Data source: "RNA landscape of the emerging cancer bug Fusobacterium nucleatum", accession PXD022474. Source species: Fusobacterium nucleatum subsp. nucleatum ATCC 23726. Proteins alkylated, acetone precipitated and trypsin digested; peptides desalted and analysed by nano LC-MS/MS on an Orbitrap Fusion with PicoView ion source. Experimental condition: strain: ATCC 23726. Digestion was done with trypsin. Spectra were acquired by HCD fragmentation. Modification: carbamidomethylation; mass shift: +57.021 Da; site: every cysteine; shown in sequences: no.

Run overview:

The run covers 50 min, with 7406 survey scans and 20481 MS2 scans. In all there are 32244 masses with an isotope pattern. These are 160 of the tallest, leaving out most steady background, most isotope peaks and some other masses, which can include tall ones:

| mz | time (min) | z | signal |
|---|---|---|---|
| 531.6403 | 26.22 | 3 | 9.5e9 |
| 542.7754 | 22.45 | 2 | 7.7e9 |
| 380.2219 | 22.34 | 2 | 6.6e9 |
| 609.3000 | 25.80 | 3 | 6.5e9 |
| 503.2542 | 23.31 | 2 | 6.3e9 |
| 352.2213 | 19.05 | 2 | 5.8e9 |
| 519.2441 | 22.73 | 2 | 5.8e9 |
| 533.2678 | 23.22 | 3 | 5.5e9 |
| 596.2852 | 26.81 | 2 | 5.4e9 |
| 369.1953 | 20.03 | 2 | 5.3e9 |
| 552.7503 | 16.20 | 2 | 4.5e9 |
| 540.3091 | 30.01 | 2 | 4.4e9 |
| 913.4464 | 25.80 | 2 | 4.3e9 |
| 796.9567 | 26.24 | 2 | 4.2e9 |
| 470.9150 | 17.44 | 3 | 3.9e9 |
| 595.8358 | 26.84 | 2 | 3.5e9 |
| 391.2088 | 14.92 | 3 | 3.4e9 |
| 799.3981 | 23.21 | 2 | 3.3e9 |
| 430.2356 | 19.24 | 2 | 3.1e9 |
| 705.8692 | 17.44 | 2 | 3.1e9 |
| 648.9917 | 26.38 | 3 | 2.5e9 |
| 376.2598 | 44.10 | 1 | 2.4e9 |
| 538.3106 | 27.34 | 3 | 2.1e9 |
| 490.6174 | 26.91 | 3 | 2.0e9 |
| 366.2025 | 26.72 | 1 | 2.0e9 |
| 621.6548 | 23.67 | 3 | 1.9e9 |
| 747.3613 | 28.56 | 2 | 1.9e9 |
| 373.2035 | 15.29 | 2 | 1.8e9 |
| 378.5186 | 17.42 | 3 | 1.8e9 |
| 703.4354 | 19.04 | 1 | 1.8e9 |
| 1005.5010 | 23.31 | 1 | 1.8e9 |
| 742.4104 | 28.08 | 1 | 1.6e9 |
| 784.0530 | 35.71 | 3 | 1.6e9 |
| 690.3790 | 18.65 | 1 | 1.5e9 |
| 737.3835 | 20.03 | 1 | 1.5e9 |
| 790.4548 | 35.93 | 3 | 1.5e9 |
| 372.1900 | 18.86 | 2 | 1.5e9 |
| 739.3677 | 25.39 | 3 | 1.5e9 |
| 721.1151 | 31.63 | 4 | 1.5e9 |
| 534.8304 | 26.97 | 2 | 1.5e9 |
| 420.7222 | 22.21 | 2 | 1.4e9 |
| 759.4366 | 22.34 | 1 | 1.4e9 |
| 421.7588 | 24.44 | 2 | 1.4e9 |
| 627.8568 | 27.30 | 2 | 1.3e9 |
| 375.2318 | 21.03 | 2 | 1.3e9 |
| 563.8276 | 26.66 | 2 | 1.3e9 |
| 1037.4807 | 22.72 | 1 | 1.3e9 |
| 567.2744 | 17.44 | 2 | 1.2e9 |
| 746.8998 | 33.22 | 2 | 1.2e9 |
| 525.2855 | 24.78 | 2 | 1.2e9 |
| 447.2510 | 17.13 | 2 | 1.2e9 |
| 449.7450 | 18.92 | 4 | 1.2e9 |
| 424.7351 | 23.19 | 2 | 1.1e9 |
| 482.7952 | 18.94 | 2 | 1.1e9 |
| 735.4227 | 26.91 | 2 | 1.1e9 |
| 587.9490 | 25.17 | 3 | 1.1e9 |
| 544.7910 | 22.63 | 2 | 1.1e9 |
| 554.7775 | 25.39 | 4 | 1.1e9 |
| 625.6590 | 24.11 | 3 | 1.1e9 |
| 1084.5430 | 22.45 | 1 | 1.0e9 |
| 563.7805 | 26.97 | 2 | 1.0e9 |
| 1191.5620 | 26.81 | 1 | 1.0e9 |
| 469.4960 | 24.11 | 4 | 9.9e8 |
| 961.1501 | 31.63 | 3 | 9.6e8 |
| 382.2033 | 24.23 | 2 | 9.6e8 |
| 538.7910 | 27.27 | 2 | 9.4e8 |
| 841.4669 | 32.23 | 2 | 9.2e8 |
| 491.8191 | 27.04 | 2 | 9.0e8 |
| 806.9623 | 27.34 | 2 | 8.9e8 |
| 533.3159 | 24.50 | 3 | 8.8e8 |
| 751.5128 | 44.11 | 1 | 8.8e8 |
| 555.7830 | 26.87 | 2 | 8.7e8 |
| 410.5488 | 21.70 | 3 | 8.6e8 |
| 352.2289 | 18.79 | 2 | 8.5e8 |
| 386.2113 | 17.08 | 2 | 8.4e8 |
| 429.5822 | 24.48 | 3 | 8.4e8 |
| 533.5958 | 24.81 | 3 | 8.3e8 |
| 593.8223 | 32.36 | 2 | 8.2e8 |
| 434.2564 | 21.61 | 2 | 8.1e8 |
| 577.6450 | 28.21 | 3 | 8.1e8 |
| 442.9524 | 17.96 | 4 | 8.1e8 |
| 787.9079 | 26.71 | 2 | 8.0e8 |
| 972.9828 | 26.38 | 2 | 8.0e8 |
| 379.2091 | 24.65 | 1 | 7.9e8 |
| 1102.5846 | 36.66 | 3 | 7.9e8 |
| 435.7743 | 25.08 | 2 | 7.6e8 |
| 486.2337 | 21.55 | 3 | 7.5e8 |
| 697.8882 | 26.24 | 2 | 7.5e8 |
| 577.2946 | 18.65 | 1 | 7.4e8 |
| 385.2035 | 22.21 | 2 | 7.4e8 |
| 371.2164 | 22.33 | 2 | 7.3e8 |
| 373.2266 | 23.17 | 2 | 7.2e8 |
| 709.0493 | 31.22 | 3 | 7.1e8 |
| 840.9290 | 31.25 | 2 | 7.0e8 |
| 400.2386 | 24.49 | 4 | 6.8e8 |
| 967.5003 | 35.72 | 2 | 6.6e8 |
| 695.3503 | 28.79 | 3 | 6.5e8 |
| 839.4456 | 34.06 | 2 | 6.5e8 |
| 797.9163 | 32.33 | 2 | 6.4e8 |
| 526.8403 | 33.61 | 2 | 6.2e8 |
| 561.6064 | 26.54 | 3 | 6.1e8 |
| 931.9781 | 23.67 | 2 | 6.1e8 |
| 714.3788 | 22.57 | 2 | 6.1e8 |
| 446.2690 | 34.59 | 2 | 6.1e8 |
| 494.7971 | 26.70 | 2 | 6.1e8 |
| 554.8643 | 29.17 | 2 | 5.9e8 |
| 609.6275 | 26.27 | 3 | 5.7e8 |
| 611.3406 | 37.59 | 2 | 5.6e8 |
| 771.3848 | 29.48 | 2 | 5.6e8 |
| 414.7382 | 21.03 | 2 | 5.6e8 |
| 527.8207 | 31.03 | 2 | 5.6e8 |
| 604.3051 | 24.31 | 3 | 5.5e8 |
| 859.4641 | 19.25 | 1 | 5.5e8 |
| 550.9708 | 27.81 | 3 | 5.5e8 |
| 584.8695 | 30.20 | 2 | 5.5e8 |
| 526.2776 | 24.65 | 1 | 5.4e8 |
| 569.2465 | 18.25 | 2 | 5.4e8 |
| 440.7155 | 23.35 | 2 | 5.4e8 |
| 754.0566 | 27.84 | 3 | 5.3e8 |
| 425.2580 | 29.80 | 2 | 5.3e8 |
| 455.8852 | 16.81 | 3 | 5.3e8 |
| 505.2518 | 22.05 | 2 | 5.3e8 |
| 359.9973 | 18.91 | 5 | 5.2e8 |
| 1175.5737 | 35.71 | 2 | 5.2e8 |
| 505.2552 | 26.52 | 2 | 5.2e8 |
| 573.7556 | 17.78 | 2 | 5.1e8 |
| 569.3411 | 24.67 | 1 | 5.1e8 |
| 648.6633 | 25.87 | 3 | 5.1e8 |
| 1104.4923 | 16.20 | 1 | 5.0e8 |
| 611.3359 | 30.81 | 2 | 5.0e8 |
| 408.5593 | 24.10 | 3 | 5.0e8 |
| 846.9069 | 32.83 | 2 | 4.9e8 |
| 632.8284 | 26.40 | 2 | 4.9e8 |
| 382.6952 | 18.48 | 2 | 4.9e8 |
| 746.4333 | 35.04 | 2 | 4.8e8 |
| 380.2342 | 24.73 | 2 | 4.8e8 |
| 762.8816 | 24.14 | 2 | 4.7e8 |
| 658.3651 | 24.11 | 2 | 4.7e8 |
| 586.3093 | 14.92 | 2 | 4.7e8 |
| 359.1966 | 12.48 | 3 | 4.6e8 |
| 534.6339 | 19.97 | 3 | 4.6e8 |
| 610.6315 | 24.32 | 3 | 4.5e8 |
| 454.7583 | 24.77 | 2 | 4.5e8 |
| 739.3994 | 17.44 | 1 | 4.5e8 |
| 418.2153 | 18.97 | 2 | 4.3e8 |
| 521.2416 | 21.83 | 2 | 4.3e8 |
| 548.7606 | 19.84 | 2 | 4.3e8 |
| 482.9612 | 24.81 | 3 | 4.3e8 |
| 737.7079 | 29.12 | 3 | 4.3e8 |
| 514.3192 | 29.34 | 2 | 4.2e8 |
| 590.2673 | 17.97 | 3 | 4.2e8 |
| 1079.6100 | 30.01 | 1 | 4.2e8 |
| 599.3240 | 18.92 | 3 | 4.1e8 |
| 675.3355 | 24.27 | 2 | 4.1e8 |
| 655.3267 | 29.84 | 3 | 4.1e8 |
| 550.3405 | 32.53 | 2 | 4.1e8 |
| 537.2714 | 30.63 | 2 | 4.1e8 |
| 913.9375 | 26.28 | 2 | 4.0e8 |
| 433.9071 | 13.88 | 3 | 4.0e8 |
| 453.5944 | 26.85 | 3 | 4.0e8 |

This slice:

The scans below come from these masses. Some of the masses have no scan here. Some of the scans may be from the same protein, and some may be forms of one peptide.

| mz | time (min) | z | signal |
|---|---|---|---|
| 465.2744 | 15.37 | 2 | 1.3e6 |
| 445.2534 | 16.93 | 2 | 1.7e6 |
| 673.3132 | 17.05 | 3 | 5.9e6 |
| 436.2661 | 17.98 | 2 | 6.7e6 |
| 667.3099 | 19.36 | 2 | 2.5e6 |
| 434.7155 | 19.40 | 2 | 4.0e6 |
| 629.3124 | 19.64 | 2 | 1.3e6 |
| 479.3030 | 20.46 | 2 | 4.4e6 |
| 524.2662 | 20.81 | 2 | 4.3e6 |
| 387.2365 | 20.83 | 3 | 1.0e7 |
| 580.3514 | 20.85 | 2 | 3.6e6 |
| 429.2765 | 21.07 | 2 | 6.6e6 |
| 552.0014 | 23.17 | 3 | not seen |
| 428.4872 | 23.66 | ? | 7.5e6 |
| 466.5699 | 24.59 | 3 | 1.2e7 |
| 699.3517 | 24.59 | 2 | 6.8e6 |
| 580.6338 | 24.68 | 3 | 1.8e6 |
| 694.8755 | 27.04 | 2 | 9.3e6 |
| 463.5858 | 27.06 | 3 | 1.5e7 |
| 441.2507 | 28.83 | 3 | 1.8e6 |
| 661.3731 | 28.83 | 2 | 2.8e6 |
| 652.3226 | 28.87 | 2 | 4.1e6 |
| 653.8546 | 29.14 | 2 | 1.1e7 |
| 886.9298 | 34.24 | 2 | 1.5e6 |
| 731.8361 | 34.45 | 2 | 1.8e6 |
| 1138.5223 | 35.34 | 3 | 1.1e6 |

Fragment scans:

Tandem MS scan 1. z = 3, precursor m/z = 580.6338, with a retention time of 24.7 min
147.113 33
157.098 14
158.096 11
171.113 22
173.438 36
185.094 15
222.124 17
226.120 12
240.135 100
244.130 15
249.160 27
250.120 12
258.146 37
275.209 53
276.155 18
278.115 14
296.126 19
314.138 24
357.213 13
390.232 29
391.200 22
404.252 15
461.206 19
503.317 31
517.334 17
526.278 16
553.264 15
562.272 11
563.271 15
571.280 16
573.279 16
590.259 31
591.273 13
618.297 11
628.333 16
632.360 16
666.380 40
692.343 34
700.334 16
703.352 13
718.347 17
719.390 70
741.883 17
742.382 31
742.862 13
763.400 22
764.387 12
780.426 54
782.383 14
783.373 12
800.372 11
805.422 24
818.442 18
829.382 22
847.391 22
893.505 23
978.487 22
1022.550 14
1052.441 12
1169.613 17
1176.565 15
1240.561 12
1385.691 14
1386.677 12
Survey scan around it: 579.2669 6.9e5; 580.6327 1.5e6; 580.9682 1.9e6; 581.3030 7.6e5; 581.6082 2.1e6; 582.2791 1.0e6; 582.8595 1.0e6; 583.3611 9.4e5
ID: EKPSEFEINYIDKK
Confidence in the match: 0.99
Ion assignments:
240.135 b2-H2O
780.426 y6
275.209 y2
666.380 y5
258.146 b2
147.113 y1
503.317 y4
742.382 y12(2+)+i
390.232 y3
893.505 y7
391.200 int(INY)
763.400 y6-NH3
829.382 b7-H2O
847.391 b7
461.206 int(PSEF)
718.347 b6
741.883 y12(2+)
1169.613 y9
700.334 b6-H2O
571.280 b5
244.130 int(DK)
553.264 b5-H2O
278.115 int(NY)
1385.691 y11
1022.550 y8
357.213 int(IDK)
250.120 int(NY-CO)

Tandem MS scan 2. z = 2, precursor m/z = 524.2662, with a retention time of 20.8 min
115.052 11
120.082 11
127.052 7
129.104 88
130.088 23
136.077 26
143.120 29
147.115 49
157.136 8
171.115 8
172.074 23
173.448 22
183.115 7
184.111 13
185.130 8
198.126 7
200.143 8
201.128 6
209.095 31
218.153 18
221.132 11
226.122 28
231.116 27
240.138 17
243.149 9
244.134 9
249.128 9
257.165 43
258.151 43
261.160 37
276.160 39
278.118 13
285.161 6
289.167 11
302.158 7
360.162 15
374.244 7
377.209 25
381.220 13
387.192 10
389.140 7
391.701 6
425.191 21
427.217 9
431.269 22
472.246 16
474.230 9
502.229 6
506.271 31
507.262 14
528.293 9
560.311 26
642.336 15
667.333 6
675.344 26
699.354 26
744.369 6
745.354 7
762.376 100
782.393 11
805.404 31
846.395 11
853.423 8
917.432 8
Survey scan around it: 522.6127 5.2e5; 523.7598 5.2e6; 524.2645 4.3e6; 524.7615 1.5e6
ID: NKYNFYAK
Confidence in the match: 0.99
Ion assignments:
129.104 y1-H2O
147.115 y1
805.404 y6
226.122 b2-NH3
136.077 immonium Y
130.088 y1-NH3
218.153 y2
642.336 y5
381.220 y3
120.082 immonium F
528.293 y4
243.149 b2
200.143 y2-H2O
667.333 b5
201.128 y2-NH3

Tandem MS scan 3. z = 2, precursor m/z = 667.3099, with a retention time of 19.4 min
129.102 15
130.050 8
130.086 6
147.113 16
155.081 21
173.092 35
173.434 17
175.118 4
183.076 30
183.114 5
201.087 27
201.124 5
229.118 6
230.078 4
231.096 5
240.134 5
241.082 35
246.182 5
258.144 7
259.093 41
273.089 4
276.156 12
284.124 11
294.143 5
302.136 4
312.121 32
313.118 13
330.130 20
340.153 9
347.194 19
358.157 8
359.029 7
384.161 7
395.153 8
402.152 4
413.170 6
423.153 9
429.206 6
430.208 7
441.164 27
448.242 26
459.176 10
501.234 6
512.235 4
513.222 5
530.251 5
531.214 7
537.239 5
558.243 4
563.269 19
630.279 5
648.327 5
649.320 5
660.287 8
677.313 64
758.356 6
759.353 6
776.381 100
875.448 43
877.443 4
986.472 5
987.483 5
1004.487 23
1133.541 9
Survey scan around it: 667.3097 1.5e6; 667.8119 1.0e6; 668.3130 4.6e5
ID: EAEEVVNDTAEK
Confidence in the match: 0.99
Ion assignments:
776.381 y7
677.313 y6
875.448 y8
259.093 int(EE)
173.092 a2
241.082 int(EE-H2O)
312.121 b3-H2O
183.076 b2-H2O
201.087 b2
441.164 b4-H2O
448.242 y4
1004.487 y9
330.130 b3
563.269 y5
347.194 y3
147.113 y1
129.102 y1-H2O
276.156 y2
459.176 b4
1133.541 y10
660.287 y6-NH3
258.144 y2-H2O
759.353 y7-NH3
229.118 int(EV)
130.086 y1-NH3
231.096 int(EE-CO)
530.251 a5
201.124 int(EV-CO)
230.078 int(ND)
558.243 b5
302.136 a3

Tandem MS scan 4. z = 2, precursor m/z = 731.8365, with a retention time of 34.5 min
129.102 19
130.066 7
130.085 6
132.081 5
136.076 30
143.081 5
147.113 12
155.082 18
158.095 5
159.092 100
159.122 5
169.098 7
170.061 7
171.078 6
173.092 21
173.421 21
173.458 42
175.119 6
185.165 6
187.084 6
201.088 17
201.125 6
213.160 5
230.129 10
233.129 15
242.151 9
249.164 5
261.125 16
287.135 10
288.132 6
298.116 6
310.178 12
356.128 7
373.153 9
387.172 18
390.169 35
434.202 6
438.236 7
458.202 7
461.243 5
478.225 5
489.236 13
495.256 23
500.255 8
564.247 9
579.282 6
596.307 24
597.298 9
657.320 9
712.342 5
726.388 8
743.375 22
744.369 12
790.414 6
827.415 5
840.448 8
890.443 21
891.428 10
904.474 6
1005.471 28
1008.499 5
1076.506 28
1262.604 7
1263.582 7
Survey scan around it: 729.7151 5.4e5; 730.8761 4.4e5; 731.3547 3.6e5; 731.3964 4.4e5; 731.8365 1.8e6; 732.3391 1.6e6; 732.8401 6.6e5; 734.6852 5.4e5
ID: AEWADFFTGQYK
Confidence in the match: 0.99
Ion assignments:
159.092 immonium W
136.076 immonium Y
1076.506 y9
1005.471 y8
596.307 y5
495.256 y4
743.375 y6
173.092 a2
890.443 y7
129.102 y1-H2O
387.172 b3
201.088 b2
147.113 y1
310.178 y2
287.135 int(TGQ)
373.153 int(WAD)
438.236 y3
458.202 b4
130.085 y1-NH3
579.282 y5-NH3
434.202 int(FTGQ)
478.225 y4-NH3

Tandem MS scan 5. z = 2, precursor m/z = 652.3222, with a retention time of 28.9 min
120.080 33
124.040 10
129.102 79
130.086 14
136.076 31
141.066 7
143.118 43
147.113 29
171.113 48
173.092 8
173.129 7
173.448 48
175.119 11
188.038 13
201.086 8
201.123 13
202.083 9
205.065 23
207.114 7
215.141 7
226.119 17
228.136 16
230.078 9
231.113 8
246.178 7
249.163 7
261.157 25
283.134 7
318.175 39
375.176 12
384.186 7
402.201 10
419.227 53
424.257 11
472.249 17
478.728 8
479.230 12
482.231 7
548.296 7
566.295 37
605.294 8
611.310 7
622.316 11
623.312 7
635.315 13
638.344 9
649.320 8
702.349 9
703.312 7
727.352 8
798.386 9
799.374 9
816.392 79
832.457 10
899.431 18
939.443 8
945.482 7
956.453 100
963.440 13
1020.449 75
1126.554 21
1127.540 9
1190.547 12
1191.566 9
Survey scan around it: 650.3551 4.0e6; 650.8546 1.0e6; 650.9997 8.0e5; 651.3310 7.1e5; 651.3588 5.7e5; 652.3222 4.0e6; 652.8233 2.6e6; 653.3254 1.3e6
ID: LGIGM(ox)YSFTGNK
Confidence in the match: 0.99
Ion assignments:
956.453 y9-CH4SO
129.102 y1-H2O
816.392 y7
1020.449 y9
419.227 y4
171.113 b2
143.118 a2
318.175 y3
566.295 y5
120.080 immonium F
136.076 immonium Y
147.113 y1
261.157 y2
205.065 int(GM(ox))
1126.554 y11-CH4SO
899.431 y8-CH4SO
228.136 int(GIG)
130.086 y1-NH3
963.440 y8
635.315 y6-H2O
1190.547 y11
424.257 b5-CH4SO
402.201 y4-NH3
799.374 y7-NH3
798.386 y7-H2O

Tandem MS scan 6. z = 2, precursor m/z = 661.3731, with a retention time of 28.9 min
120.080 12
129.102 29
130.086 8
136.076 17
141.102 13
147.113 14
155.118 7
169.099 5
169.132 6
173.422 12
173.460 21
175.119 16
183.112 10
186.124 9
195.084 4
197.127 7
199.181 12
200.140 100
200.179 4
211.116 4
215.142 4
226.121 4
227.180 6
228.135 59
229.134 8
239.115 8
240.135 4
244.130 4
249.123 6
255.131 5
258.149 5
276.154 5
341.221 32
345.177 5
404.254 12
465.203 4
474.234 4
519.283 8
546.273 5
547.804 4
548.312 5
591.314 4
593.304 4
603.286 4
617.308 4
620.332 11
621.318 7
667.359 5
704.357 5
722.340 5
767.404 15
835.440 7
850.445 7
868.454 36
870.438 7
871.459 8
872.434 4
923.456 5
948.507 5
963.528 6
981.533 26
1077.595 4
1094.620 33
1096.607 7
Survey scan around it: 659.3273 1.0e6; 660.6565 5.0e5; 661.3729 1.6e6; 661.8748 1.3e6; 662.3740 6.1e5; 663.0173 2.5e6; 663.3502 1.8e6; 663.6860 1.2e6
ID: NILLTFTDKEK
Confidence in the match: 0.99
Ion assignments:
200.140 a2
228.135 b2
868.454 y7
1094.620 y9
341.221 b3
129.102 y1-H2O
981.533 y8
767.404 y6
147.113 y1
404.254 y3
120.080 immonium F
620.332 y5
519.283 y4
130.086 y1-NH3
850.445 y7-H2O
963.528 y8-H2O
258.149 y2-H2O
276.154 y2
465.203 int(TFTD)
1077.595 y9-NH3
244.130 int(DK)
547.804 y9(2+)
215.142 int(LT)

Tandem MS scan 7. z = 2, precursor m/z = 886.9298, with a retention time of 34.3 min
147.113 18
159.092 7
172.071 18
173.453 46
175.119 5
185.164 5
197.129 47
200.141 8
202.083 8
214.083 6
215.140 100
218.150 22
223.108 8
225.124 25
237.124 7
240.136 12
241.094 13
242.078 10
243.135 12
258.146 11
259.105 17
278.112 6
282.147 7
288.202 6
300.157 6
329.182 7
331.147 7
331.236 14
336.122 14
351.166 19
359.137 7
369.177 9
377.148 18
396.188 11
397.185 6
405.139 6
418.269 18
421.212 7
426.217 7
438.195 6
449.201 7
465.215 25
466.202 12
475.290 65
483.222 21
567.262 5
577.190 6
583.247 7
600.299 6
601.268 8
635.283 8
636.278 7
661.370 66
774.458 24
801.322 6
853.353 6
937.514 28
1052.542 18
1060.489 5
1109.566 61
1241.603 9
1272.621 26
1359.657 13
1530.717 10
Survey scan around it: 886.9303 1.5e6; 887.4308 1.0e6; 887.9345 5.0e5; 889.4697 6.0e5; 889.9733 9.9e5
ID: EIGNSYGDYLWGSLAK
Confidence in the match: 0.99
Ion assignments:
215.140 a2
661.370 y6
475.290 y5
1109.566 y10
937.514 y8
1272.621 y11
225.124 b2-H2O
774.458 y7
218.150 y2
483.222 b5-H2O
418.269 y4
172.071 int(GN)
147.113 y1
1052.542 y9
259.105 int(GNS)
331.236 y3
336.122 int(YGD)
1359.657 y12
241.094 int(GNS-H2O)
240.136 int(GSL-H2O)
243.135 b2
396.188 b4-H2O
258.146 int(GSL)
1530.717 y14
202.083 int(NS)
200.141 y2-H2O
282.147 b3-H2O
329.182 int(GSLA)
159.092 immonium W
300.157 b3

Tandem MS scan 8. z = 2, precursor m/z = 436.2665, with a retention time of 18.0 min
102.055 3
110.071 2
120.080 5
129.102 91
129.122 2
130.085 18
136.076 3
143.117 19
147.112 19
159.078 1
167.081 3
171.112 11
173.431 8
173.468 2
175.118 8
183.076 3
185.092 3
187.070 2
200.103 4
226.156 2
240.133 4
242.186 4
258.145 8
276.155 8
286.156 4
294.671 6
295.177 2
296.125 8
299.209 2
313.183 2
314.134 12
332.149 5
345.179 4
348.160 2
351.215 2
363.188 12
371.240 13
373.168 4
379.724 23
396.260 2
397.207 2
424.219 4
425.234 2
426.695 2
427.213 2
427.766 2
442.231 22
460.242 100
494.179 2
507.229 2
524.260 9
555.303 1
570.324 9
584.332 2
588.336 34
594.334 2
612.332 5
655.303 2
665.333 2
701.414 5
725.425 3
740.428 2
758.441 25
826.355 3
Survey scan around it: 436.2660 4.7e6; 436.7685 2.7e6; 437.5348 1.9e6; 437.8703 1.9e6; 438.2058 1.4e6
ID: LGIKPSEK
Confidence in the match: 0.99
Ion assignments:
460.242 y4
129.102 y1-H2O
588.336 y5
758.441 y7
379.724 y7(2+)
442.231 y4-H2O
143.117 a2
147.112 y1
130.085 y1-NH3
363.188 y3
314.134 int(PSE)
171.112 b2
570.324 y5-H2O
258.145 y2-H2O
296.125 int(PSE-H2O)
276.155 y2
294.671 y5(2+)
701.414 y6
345.179 y3-H2O
286.156 y5-NH3(2+)
242.186 int(IK)
167.081 int(PS-H2O)
185.092 int(PS)
102.055 immonium E
725.425 b7
740.428 y7-H2O
226.156 int(KP)
396.260 int(GIKP)
351.215 y6(2+)
299.209 int(GIK)

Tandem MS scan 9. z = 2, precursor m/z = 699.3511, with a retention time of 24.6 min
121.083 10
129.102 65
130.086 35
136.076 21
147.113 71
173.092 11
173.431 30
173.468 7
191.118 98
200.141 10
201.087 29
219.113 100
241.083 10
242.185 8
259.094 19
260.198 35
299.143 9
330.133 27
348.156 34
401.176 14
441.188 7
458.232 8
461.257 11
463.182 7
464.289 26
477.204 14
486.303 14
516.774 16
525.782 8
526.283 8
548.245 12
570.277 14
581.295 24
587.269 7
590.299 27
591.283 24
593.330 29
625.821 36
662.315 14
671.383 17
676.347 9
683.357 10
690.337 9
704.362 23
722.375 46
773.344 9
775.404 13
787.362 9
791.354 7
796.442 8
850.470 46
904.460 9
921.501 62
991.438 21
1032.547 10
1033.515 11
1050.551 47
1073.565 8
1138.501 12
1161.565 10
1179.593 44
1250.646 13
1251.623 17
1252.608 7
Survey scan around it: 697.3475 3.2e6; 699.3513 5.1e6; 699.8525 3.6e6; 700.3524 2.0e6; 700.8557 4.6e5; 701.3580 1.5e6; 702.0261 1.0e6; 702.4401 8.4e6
ID: FAEEAKEEGFLK
Confidence in the match: 0.99
Ion assignments:
219.113 b2
191.118 a2
147.113 y1
129.102 y1-H2O
921.501 y8
1050.551 y9
850.470 y7
722.375 y6
1179.593 y10
625.821 y11(2+)
130.086 y1-NH3
260.198 y2
348.156 b3
593.330 y5
201.087 int(AE)
330.133 int(AEE)
590.299 y10(2+)
464.289 y4
581.295 y10-H2O(2+)
704.362 y6-H2O
991.438 b9
259.094 int(EE)
516.774 y9-H2O(2+)
477.204 b4
1250.646 y11
548.245 b5
1138.501 b10
1033.515 y9-NH3
173.092 int(AE-CO)
461.257 y8(2+)
241.083 int(EE-H2O)
1161.565 y10-H2O
1032.547 y9-H2O
200.141 int(AK)
690.337 parent-H2O(2+)
787.362 b7-H2O
526.283 y9(2+)+i
242.185 y2-H2O
525.782 y9(2+)
463.182 int(EEGF)

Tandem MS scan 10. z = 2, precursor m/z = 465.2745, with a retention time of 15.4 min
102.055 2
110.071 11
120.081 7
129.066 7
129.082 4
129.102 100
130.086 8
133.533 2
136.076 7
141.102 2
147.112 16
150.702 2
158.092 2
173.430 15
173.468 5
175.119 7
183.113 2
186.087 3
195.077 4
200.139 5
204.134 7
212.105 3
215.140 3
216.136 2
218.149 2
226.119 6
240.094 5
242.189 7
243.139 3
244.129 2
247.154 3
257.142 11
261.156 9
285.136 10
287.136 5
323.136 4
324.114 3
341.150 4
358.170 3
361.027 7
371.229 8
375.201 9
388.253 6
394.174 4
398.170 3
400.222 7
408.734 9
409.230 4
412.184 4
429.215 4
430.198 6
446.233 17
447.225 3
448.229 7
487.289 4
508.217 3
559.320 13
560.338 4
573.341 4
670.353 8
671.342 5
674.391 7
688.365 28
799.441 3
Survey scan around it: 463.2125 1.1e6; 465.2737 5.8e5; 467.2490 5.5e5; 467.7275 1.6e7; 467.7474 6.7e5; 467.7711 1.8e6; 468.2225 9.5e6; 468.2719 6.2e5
ID: LKEIANNK
Confidence in the match: 0.99
Ion assignments:
129.102 y1-H2O
688.365 y6
446.233 y4
147.112 y1
559.320 y5
375.201 y3
408.734 y7(2+)
261.156 y2
130.086 y1-NH3
371.229 b3
670.353 y6-H2O
400.222 y7-NH3(2+)
242.189 b2
671.342 y6-NH3
429.215 y4-NH3
358.170 y3-NH3
799.441 y7-NH3
244.129 y2-NH3
102.055 immonium E

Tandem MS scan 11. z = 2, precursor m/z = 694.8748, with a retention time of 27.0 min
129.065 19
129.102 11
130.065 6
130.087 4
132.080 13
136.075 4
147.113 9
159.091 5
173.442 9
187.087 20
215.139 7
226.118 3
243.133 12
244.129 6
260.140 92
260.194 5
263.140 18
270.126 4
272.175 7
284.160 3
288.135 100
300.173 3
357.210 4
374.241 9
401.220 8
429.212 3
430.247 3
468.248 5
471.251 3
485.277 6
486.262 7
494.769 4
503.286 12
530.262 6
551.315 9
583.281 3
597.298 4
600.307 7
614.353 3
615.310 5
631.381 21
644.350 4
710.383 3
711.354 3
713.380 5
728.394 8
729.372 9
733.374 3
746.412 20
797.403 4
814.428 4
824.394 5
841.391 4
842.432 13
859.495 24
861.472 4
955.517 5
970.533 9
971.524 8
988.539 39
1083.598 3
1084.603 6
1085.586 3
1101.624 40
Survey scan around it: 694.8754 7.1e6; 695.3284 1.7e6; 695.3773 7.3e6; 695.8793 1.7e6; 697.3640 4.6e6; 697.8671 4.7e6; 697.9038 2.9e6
ID: TWIEIDKENLK
Confidence in the match: 0.99
Ion assignments:
288.135 b2
260.140 a2
1101.624 y9
988.539 y8
859.495 y7
631.381 y5
746.412 y6
243.133 int(IE)
503.286 y4
129.102 y1-H2O
147.113 y1
729.372 y6-NH3
970.533 y8-H2O
551.315 y9(2+)
374.241 y3
401.220 b3
971.524 y8-NH3
728.394 y6-H2O
272.175 int(WI-CO)
486.262 y4-NH3
215.139 int(IE-CO)
1084.603 y9-NH3
485.277 y4-H2O
244.129 int(DK)
530.262 b4
159.091 immonium W
260.194 y2
130.087 y1-NH3
494.769 y8(2+)
357.210 y3-NH3
644.350 y10(2+)
270.126 b2-H2O
430.247 y7(2+)
1083.598 y9-H2O
614.353 y5-NH3
429.212 int(WIE)
300.173 int(WI)

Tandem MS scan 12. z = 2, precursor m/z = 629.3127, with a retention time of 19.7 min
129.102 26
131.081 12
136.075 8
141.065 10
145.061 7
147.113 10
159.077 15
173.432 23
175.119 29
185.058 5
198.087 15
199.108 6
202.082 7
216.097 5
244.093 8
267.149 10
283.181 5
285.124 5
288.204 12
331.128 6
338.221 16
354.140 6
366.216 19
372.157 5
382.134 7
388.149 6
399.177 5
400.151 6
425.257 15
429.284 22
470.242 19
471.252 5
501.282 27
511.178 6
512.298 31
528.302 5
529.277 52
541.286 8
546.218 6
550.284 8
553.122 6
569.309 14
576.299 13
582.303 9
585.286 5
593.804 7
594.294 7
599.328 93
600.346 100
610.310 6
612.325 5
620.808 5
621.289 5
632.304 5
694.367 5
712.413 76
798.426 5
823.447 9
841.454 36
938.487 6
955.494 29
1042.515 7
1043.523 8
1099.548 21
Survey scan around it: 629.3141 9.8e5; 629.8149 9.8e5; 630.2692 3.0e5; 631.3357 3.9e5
ID: ASGSNELSSHIR
Confidence in the match: 0.99
Ion assignments:
599.328 y5
712.413 y6
841.454 y7
512.298 y4
955.494 y8
175.119 y1
1099.548 y10
198.087 b3-H2O
425.257 y3
159.077 b2
131.081 a2
288.204 y2
141.065 b2-H2O
823.447 y7-H2O
582.303 y5-NH3
1043.523 y9+i
550.284 y10(2+)
244.093 int(NE)
202.082 int(SN)
145.061 int(SG)
1042.515 y9
593.804 y11(2+)
546.218 b6
388.149 int(GSNE)
400.151 b5-NH3
331.128 int(SNE)
938.487 y8-NH3
585.286 y11-NH3(2+)
620.808 parent-NH3(2+)
216.097 b3
285.124 b4-H2O

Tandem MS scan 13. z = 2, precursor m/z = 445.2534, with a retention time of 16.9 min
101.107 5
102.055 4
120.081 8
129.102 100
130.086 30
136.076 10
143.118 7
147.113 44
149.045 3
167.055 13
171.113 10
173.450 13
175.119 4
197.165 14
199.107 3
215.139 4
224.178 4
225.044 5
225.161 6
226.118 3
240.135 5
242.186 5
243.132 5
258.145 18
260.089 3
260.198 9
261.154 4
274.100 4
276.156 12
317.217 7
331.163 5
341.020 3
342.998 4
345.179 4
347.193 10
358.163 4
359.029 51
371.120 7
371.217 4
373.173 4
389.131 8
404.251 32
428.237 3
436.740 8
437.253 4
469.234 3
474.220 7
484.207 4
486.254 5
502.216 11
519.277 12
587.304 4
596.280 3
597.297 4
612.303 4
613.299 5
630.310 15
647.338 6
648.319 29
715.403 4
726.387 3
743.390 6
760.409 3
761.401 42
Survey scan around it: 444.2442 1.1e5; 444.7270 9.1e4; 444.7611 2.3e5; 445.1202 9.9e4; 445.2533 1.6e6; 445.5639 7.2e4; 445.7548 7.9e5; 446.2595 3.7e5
ID: KLEDSGIK
Confidence in the match: 0.99
Ion assignments:
129.102 y1-H2O
147.113 y1
761.401 y7
404.251 y4
130.086 y1-NH3
648.319 y6
258.145 int(SGI)
630.310 b6
519.277 y5
260.198 y2
389.131 int(EDSG)
436.740 parent-NH3(2+)
317.217 y3
743.390 b7
225.161 b2-NH3
486.254 b4
242.186 b2
240.135 int(SGI-H2O)
101.107 a1
373.173 int(DSGI)
358.163 int(LED)
715.403 a7
612.303 b6-H2O
224.178 b2-H2O
102.055 immonium E
469.234 b4-NH3
260.089 int(DSG)

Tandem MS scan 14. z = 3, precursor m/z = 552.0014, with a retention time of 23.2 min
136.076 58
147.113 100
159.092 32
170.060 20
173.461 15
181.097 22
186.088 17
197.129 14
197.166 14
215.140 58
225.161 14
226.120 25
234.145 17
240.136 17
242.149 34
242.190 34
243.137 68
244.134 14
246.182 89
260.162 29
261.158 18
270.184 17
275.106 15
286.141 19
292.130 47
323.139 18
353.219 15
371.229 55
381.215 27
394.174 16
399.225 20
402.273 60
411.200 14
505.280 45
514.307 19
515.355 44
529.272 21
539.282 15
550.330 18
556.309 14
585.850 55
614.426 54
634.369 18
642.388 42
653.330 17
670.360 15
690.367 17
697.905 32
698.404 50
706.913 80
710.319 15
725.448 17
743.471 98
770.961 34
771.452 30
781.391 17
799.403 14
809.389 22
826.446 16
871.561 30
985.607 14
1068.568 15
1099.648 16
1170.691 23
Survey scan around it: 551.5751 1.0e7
Relative to scan 10, the neutral mass is about 724.45 Da heavier. Recurring here: scan 10's b2, b3 and y1. Shifted by that mass, divided by the ion's charge: scan 10's y2 to 985.607 (y9 here), y3 to 1099.648 (y10 here), y4 to 1170.691 (y11 here), y7(2+) to 770.961 (y14(2+) here).
ID: LKEIANNKEVLGVVK
Confidence in the match: 0.99
Ion assignments:
147.113 y1
743.471 y7
246.182 y2
706.913 y13(2+)
243.137 int(EI)
402.273 y4
215.140 int(EI-CO)
371.229 b3
585.850 y11(2+)
614.426 y6
698.404 y13-NH3(2+)
515.355 y5
642.388 y12(2+)
242.190 b2
770.961 y14(2+)
697.905 y13-H2O(2+)
871.561 y8
1170.691 y11
399.225 int(EVLG)
514.307 y14(3+)
550.330 y10(2+)
186.088 int(AN)
234.145 b4-NH3(2+)
270.184 int(VLG)
1099.648 y10
353.219 b3-H2O
985.607 y9
225.161 b2-NH3

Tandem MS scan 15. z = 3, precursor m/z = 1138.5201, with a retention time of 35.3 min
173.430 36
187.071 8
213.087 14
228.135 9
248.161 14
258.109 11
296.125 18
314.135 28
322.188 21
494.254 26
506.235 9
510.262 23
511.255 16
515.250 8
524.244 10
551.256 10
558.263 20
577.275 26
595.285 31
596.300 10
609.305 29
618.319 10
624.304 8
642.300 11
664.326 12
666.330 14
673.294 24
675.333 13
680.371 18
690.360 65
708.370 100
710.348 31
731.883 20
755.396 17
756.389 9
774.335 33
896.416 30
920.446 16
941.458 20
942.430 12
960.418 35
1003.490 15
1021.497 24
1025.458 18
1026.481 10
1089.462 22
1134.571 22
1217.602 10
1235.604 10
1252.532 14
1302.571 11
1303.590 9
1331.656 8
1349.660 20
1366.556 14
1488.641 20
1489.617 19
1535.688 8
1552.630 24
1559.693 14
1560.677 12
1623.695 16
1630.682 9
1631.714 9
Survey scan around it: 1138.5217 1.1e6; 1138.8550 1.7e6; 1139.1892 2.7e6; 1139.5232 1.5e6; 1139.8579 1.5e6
ID: ALHGDTIPDTLTNLADAAAGENYEWTDM(ox)YTK
Confidence in the match: 0.99
Ion assignments:
708.370 b7
690.360 b7-H2O
960.418 y7
774.335 y6
595.285 b6
896.416 y7-CH4SO
609.305 b12-H2O(2+)
314.135 int(PDT)
577.275 b6-H2O
1021.497 b10
1552.630 y12
673.294 y5
1134.571 b11
1089.462 y8
322.188 b3
1488.641 y12-CH4SO
1349.660 b13
558.263 y4
731.883 b14(2+)
680.371 a7
296.125 int(PDT-H2O)
1025.458 y8-CH4SO
1623.695 y13
920.446 b9
511.255 b10(2+)
1003.490 b10-H2O
1366.556 y10
666.330 b13-H2O(2+)
1252.532 y9
248.161 y2
213.087 int(PD)
675.333 b13(2+)
258.109 int(ADA)
1302.571 y10-CH4SO
618.319 b12(2+)
1217.602 b12-H2O
228.135 int(NL)
1331.656 b13-H2O
187.071 int(AD)

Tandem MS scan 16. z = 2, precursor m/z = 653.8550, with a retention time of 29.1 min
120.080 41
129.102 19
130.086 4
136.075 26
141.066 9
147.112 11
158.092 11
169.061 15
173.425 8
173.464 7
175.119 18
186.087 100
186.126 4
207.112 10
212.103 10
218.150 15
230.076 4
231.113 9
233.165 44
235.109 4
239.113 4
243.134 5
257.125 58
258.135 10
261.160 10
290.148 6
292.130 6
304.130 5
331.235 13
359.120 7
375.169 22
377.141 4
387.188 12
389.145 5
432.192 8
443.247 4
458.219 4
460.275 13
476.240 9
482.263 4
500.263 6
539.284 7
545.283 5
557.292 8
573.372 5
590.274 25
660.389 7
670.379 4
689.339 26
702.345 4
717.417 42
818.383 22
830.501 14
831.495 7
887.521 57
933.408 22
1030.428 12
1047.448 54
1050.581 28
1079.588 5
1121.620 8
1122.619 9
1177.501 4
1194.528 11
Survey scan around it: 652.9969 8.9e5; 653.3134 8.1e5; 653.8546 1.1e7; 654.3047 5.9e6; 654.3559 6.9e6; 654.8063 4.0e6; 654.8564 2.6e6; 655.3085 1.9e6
ID: ANAYGLGSIEIAK
Confidence in the match: 0.99
Ion assignments:
186.087 b2
257.125 b3
887.521 y9
717.417 y7
1050.581 y10
136.075 immonium Y
129.102 y1-H2O
169.061 b2-NH3
218.150 y2
830.501 y8
331.235 y3
460.275 y4
387.188 int(GSIE)
147.112 y1
158.092 a2
207.112 int(AY-CO)
1122.619 y11+i
1121.620 y11
660.389 y6
292.130 int(AYG)
243.134 int(IE)
239.113 b3-H2O
130.086 y1-NH3
235.109 int(AY)
443.247 y4-NH3

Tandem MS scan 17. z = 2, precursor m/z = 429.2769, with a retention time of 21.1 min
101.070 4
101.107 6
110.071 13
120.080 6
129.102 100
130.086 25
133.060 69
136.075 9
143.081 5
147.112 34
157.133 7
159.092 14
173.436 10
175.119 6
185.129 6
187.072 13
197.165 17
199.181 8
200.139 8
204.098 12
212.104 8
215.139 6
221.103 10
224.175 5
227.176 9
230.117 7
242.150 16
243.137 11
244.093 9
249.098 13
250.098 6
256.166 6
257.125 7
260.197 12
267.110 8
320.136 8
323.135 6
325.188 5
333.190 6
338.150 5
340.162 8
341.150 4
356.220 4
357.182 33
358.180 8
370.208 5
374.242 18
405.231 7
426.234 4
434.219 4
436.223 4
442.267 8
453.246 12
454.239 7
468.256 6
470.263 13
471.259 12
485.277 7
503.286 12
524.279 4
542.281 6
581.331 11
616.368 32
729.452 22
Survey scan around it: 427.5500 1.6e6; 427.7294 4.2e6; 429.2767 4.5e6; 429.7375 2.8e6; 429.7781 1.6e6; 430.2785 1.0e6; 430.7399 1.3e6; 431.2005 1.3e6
ID: KLLENIK
Confidence in the match: 0.60
Other candidates: KLIENLK (0.30)
Ion assignments for the first candidate:
129.102 y1-H2O
147.112 y1
616.368 y5
130.086 y1-NH3
729.452 y6
374.242 y3
470.263 int(LLEN)
503.286 y4
260.197 y2
581.331 b5-NH3
243.137 y4-H2O(2+)
485.277 y4-H2O
101.107 a1
224.175 b2-H2O
356.220 b6(2+)

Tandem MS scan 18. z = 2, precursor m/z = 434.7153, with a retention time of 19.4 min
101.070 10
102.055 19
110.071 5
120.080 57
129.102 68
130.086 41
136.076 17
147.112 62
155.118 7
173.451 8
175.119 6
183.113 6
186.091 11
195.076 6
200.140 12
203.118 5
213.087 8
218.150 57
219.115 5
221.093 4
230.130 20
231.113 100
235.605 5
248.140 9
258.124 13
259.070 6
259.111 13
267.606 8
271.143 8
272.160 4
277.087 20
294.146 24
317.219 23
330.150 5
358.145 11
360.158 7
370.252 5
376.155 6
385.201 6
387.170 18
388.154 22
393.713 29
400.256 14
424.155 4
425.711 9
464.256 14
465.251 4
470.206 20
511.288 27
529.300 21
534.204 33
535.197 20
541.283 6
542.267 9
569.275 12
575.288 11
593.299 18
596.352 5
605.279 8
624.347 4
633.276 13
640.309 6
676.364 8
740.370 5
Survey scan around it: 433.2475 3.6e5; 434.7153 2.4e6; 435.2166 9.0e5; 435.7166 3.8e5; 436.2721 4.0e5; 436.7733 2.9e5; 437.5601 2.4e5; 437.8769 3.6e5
ID: QFEM(ox)VAK
Confidence in the match: 0.98
Ion assignments:
129.102 y1-H2O
147.112 y1
218.150 y2
120.080 immonium F
130.086 y1-NH3
534.204 b4-H2O
317.219 y3
388.154 b3-NH3
529.300 y5-CH4SO
277.087 int(EM(ox))
102.055 immonium E
593.299 y5
387.170 b3-H2O
464.256 y4
400.256 y4-CH4SO
633.276 b5-H2O
258.124 b2-H2O
259.111 b2-NH3
200.140 y2-H2O
575.288 y5-H2O
358.145 int(EM(ox)V-H2O)
101.070 a1
248.140 a2
425.711 parent-H2O(2+)
376.155 int(EM(ox)V)
740.370 y6
424.155 int(FEM(ox))

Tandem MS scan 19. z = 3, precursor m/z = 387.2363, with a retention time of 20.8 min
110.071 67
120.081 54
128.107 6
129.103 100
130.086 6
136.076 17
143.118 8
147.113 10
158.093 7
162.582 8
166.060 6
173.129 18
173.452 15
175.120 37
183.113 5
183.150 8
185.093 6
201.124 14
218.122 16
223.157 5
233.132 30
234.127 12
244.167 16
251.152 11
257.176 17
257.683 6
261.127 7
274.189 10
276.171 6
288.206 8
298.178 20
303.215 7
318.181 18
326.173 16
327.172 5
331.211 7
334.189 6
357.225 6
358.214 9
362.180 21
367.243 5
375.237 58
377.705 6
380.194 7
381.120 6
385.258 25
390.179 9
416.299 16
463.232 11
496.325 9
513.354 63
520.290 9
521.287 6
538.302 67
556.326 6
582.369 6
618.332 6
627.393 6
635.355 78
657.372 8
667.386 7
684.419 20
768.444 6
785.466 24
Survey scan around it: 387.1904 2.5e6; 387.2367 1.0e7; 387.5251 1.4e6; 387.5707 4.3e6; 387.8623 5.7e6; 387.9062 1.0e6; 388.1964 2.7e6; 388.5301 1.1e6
ID: FKVTGNPLRK
Confidence in the match: 0.99
Ion assignments:
129.103 y1-H2O
513.354 y4
375.237 b3
120.081 immonium F
785.466 y7
684.419 y6
257.176 y4(2+)
416.299 y3
147.113 y1
496.325 y4-NH3
358.214 b3-NH3
667.386 y6-NH3
303.215 y2
627.393 y5
357.225 b3-H2O
130.086 y1-NH3
768.444 y7-NH3
276.171 b2
367.243 int(PLR)

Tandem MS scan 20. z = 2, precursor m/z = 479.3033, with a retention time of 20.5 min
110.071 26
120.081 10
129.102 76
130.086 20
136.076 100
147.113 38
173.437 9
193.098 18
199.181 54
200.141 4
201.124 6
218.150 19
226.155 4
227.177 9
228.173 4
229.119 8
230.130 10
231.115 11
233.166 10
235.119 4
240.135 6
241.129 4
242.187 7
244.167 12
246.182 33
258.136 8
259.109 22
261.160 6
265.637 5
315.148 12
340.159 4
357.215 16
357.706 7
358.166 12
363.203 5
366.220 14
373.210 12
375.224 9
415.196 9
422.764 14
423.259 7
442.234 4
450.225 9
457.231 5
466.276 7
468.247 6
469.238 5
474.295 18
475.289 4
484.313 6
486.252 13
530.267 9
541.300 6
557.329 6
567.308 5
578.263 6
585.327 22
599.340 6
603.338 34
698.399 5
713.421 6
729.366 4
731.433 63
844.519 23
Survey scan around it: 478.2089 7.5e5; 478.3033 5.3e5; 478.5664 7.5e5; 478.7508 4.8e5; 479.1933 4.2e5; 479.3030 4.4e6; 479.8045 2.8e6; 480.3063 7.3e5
ID: ILKEVEVK
Confidence in the match: 0.99
Ion assignments:
129.102 y1-H2O
731.433 y6
199.181 a2
147.113 y1
603.338 y5
246.182 y2
844.519 y7
585.327 y5-H2O
130.086 y1-NH3
474.295 y4
357.215 y3-H2O
366.220 y6(2+)
422.764 y7(2+)
358.166 int(EVE)
227.177 b2
375.224 y3
229.119 int(EV)
357.706 y6-NH3(2+)
242.187 int(LK)
484.313 b4
713.421 y6-H2O
201.124 int(EV-CO)
457.231 int(EVEV)
228.173 y2-H2O

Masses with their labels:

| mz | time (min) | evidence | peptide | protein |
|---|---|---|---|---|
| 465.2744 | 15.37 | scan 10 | LKEIANNK | alr |
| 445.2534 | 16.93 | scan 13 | KLEDSGIK | Periplasmic binding protein (D5RDH3) |
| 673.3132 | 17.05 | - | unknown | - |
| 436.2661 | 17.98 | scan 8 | LGIKPSEK | murG |
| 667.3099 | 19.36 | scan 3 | EAEEVVNDTAEK | Periplasmic binding protein (D5RDH3) |
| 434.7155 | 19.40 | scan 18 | QFEM(ox)VAK | rbr |
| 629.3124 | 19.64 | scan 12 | ASGSNELSSHIR | ATPase AAA-type core domain-containing protein (D5RD46) |
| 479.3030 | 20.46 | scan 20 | ILKEVEVK | alr |
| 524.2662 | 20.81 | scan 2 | NKYNFYAK | rbr |
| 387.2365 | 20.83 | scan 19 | FKVTGNPLRK | murG |
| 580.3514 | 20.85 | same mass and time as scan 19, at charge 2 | FKVTGNPLRK | murG |
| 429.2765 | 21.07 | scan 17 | KLLENIK (I or L uncertain) | rbr |
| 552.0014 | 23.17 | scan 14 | LKEIANNKEVLGVVK | a variant or close relative of alr |
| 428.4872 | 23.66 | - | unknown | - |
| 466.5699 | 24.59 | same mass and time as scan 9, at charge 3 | FAEEAKEEGFLK | rbr |
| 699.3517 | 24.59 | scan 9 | FAEEAKEEGFLK | rbr |
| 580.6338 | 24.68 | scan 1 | EKPSEFEINYIDKK | ATPase AAA-type core domain-containing protein (D5RD46) |
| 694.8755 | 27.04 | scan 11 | TWIEIDKENLK | alr |
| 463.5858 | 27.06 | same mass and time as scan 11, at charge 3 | TWIEIDKENLK | alr |
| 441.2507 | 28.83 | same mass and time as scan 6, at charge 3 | NILLTFTDKEK | ATPase AAA-type core domain-containing protein (D5RD46) |
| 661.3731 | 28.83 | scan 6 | NILLTFTDKEK | ATPase AAA-type core domain-containing protein (D5RD46) |
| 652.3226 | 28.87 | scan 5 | LGIGM(ox)YSFTGNK | alr |
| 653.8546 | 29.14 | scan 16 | ANAYGLGSIEIAK | alr |
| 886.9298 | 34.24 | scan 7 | EIGNSYGDYLWGSLAK | Periplasmic binding protein (D5RDH3) |
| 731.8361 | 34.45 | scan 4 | AEWADFFTGQYK | Periplasmic binding protein (D5RDH3) |
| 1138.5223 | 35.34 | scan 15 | ALHGDTIPDTLTNLADAAAGENYEWTDM(ox)YTK | rbr |

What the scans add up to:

- Scans 1, 6 and 12: 3 peptides of ATPase AAA-type core domain-containing protein (HMPREF0397_1131, D5RD46). These scans cover residues 23-34, 98-111 and 329-339 of its 420 residues.
- Scans 2, 9, 15, 17 and 18: 5 peptides of Rubredoxin (rbr, D5RD91). These scans cover residues 32-39, 70-112, 116-122 and 133-139 of its 187 residues.
- Scans 3, 4, 7 and 13: 4 peptides of Periplasmic binding protein (HMPREF0397_1258, D5RDH3). These scans cover residues 28-39, 84-95, 147-154 and 223-238 of its 380 residues.
- Scans 5, 10, 11, 14, 16 and 20: 6 peptides of Alanine racemase (alr, Q8RGA2) or of its close relatives.
- Scans 8 and 19: 2 peptides of UDP-N-acetylglucosamine--N-acetylmuramyl-(pentapeptide) pyrophosphoryl-undecaprenol N-acetylglucosamine transferase (murG, Q8R5N5). These scans cover residues 156-165 and 179-186 of its 357 residues.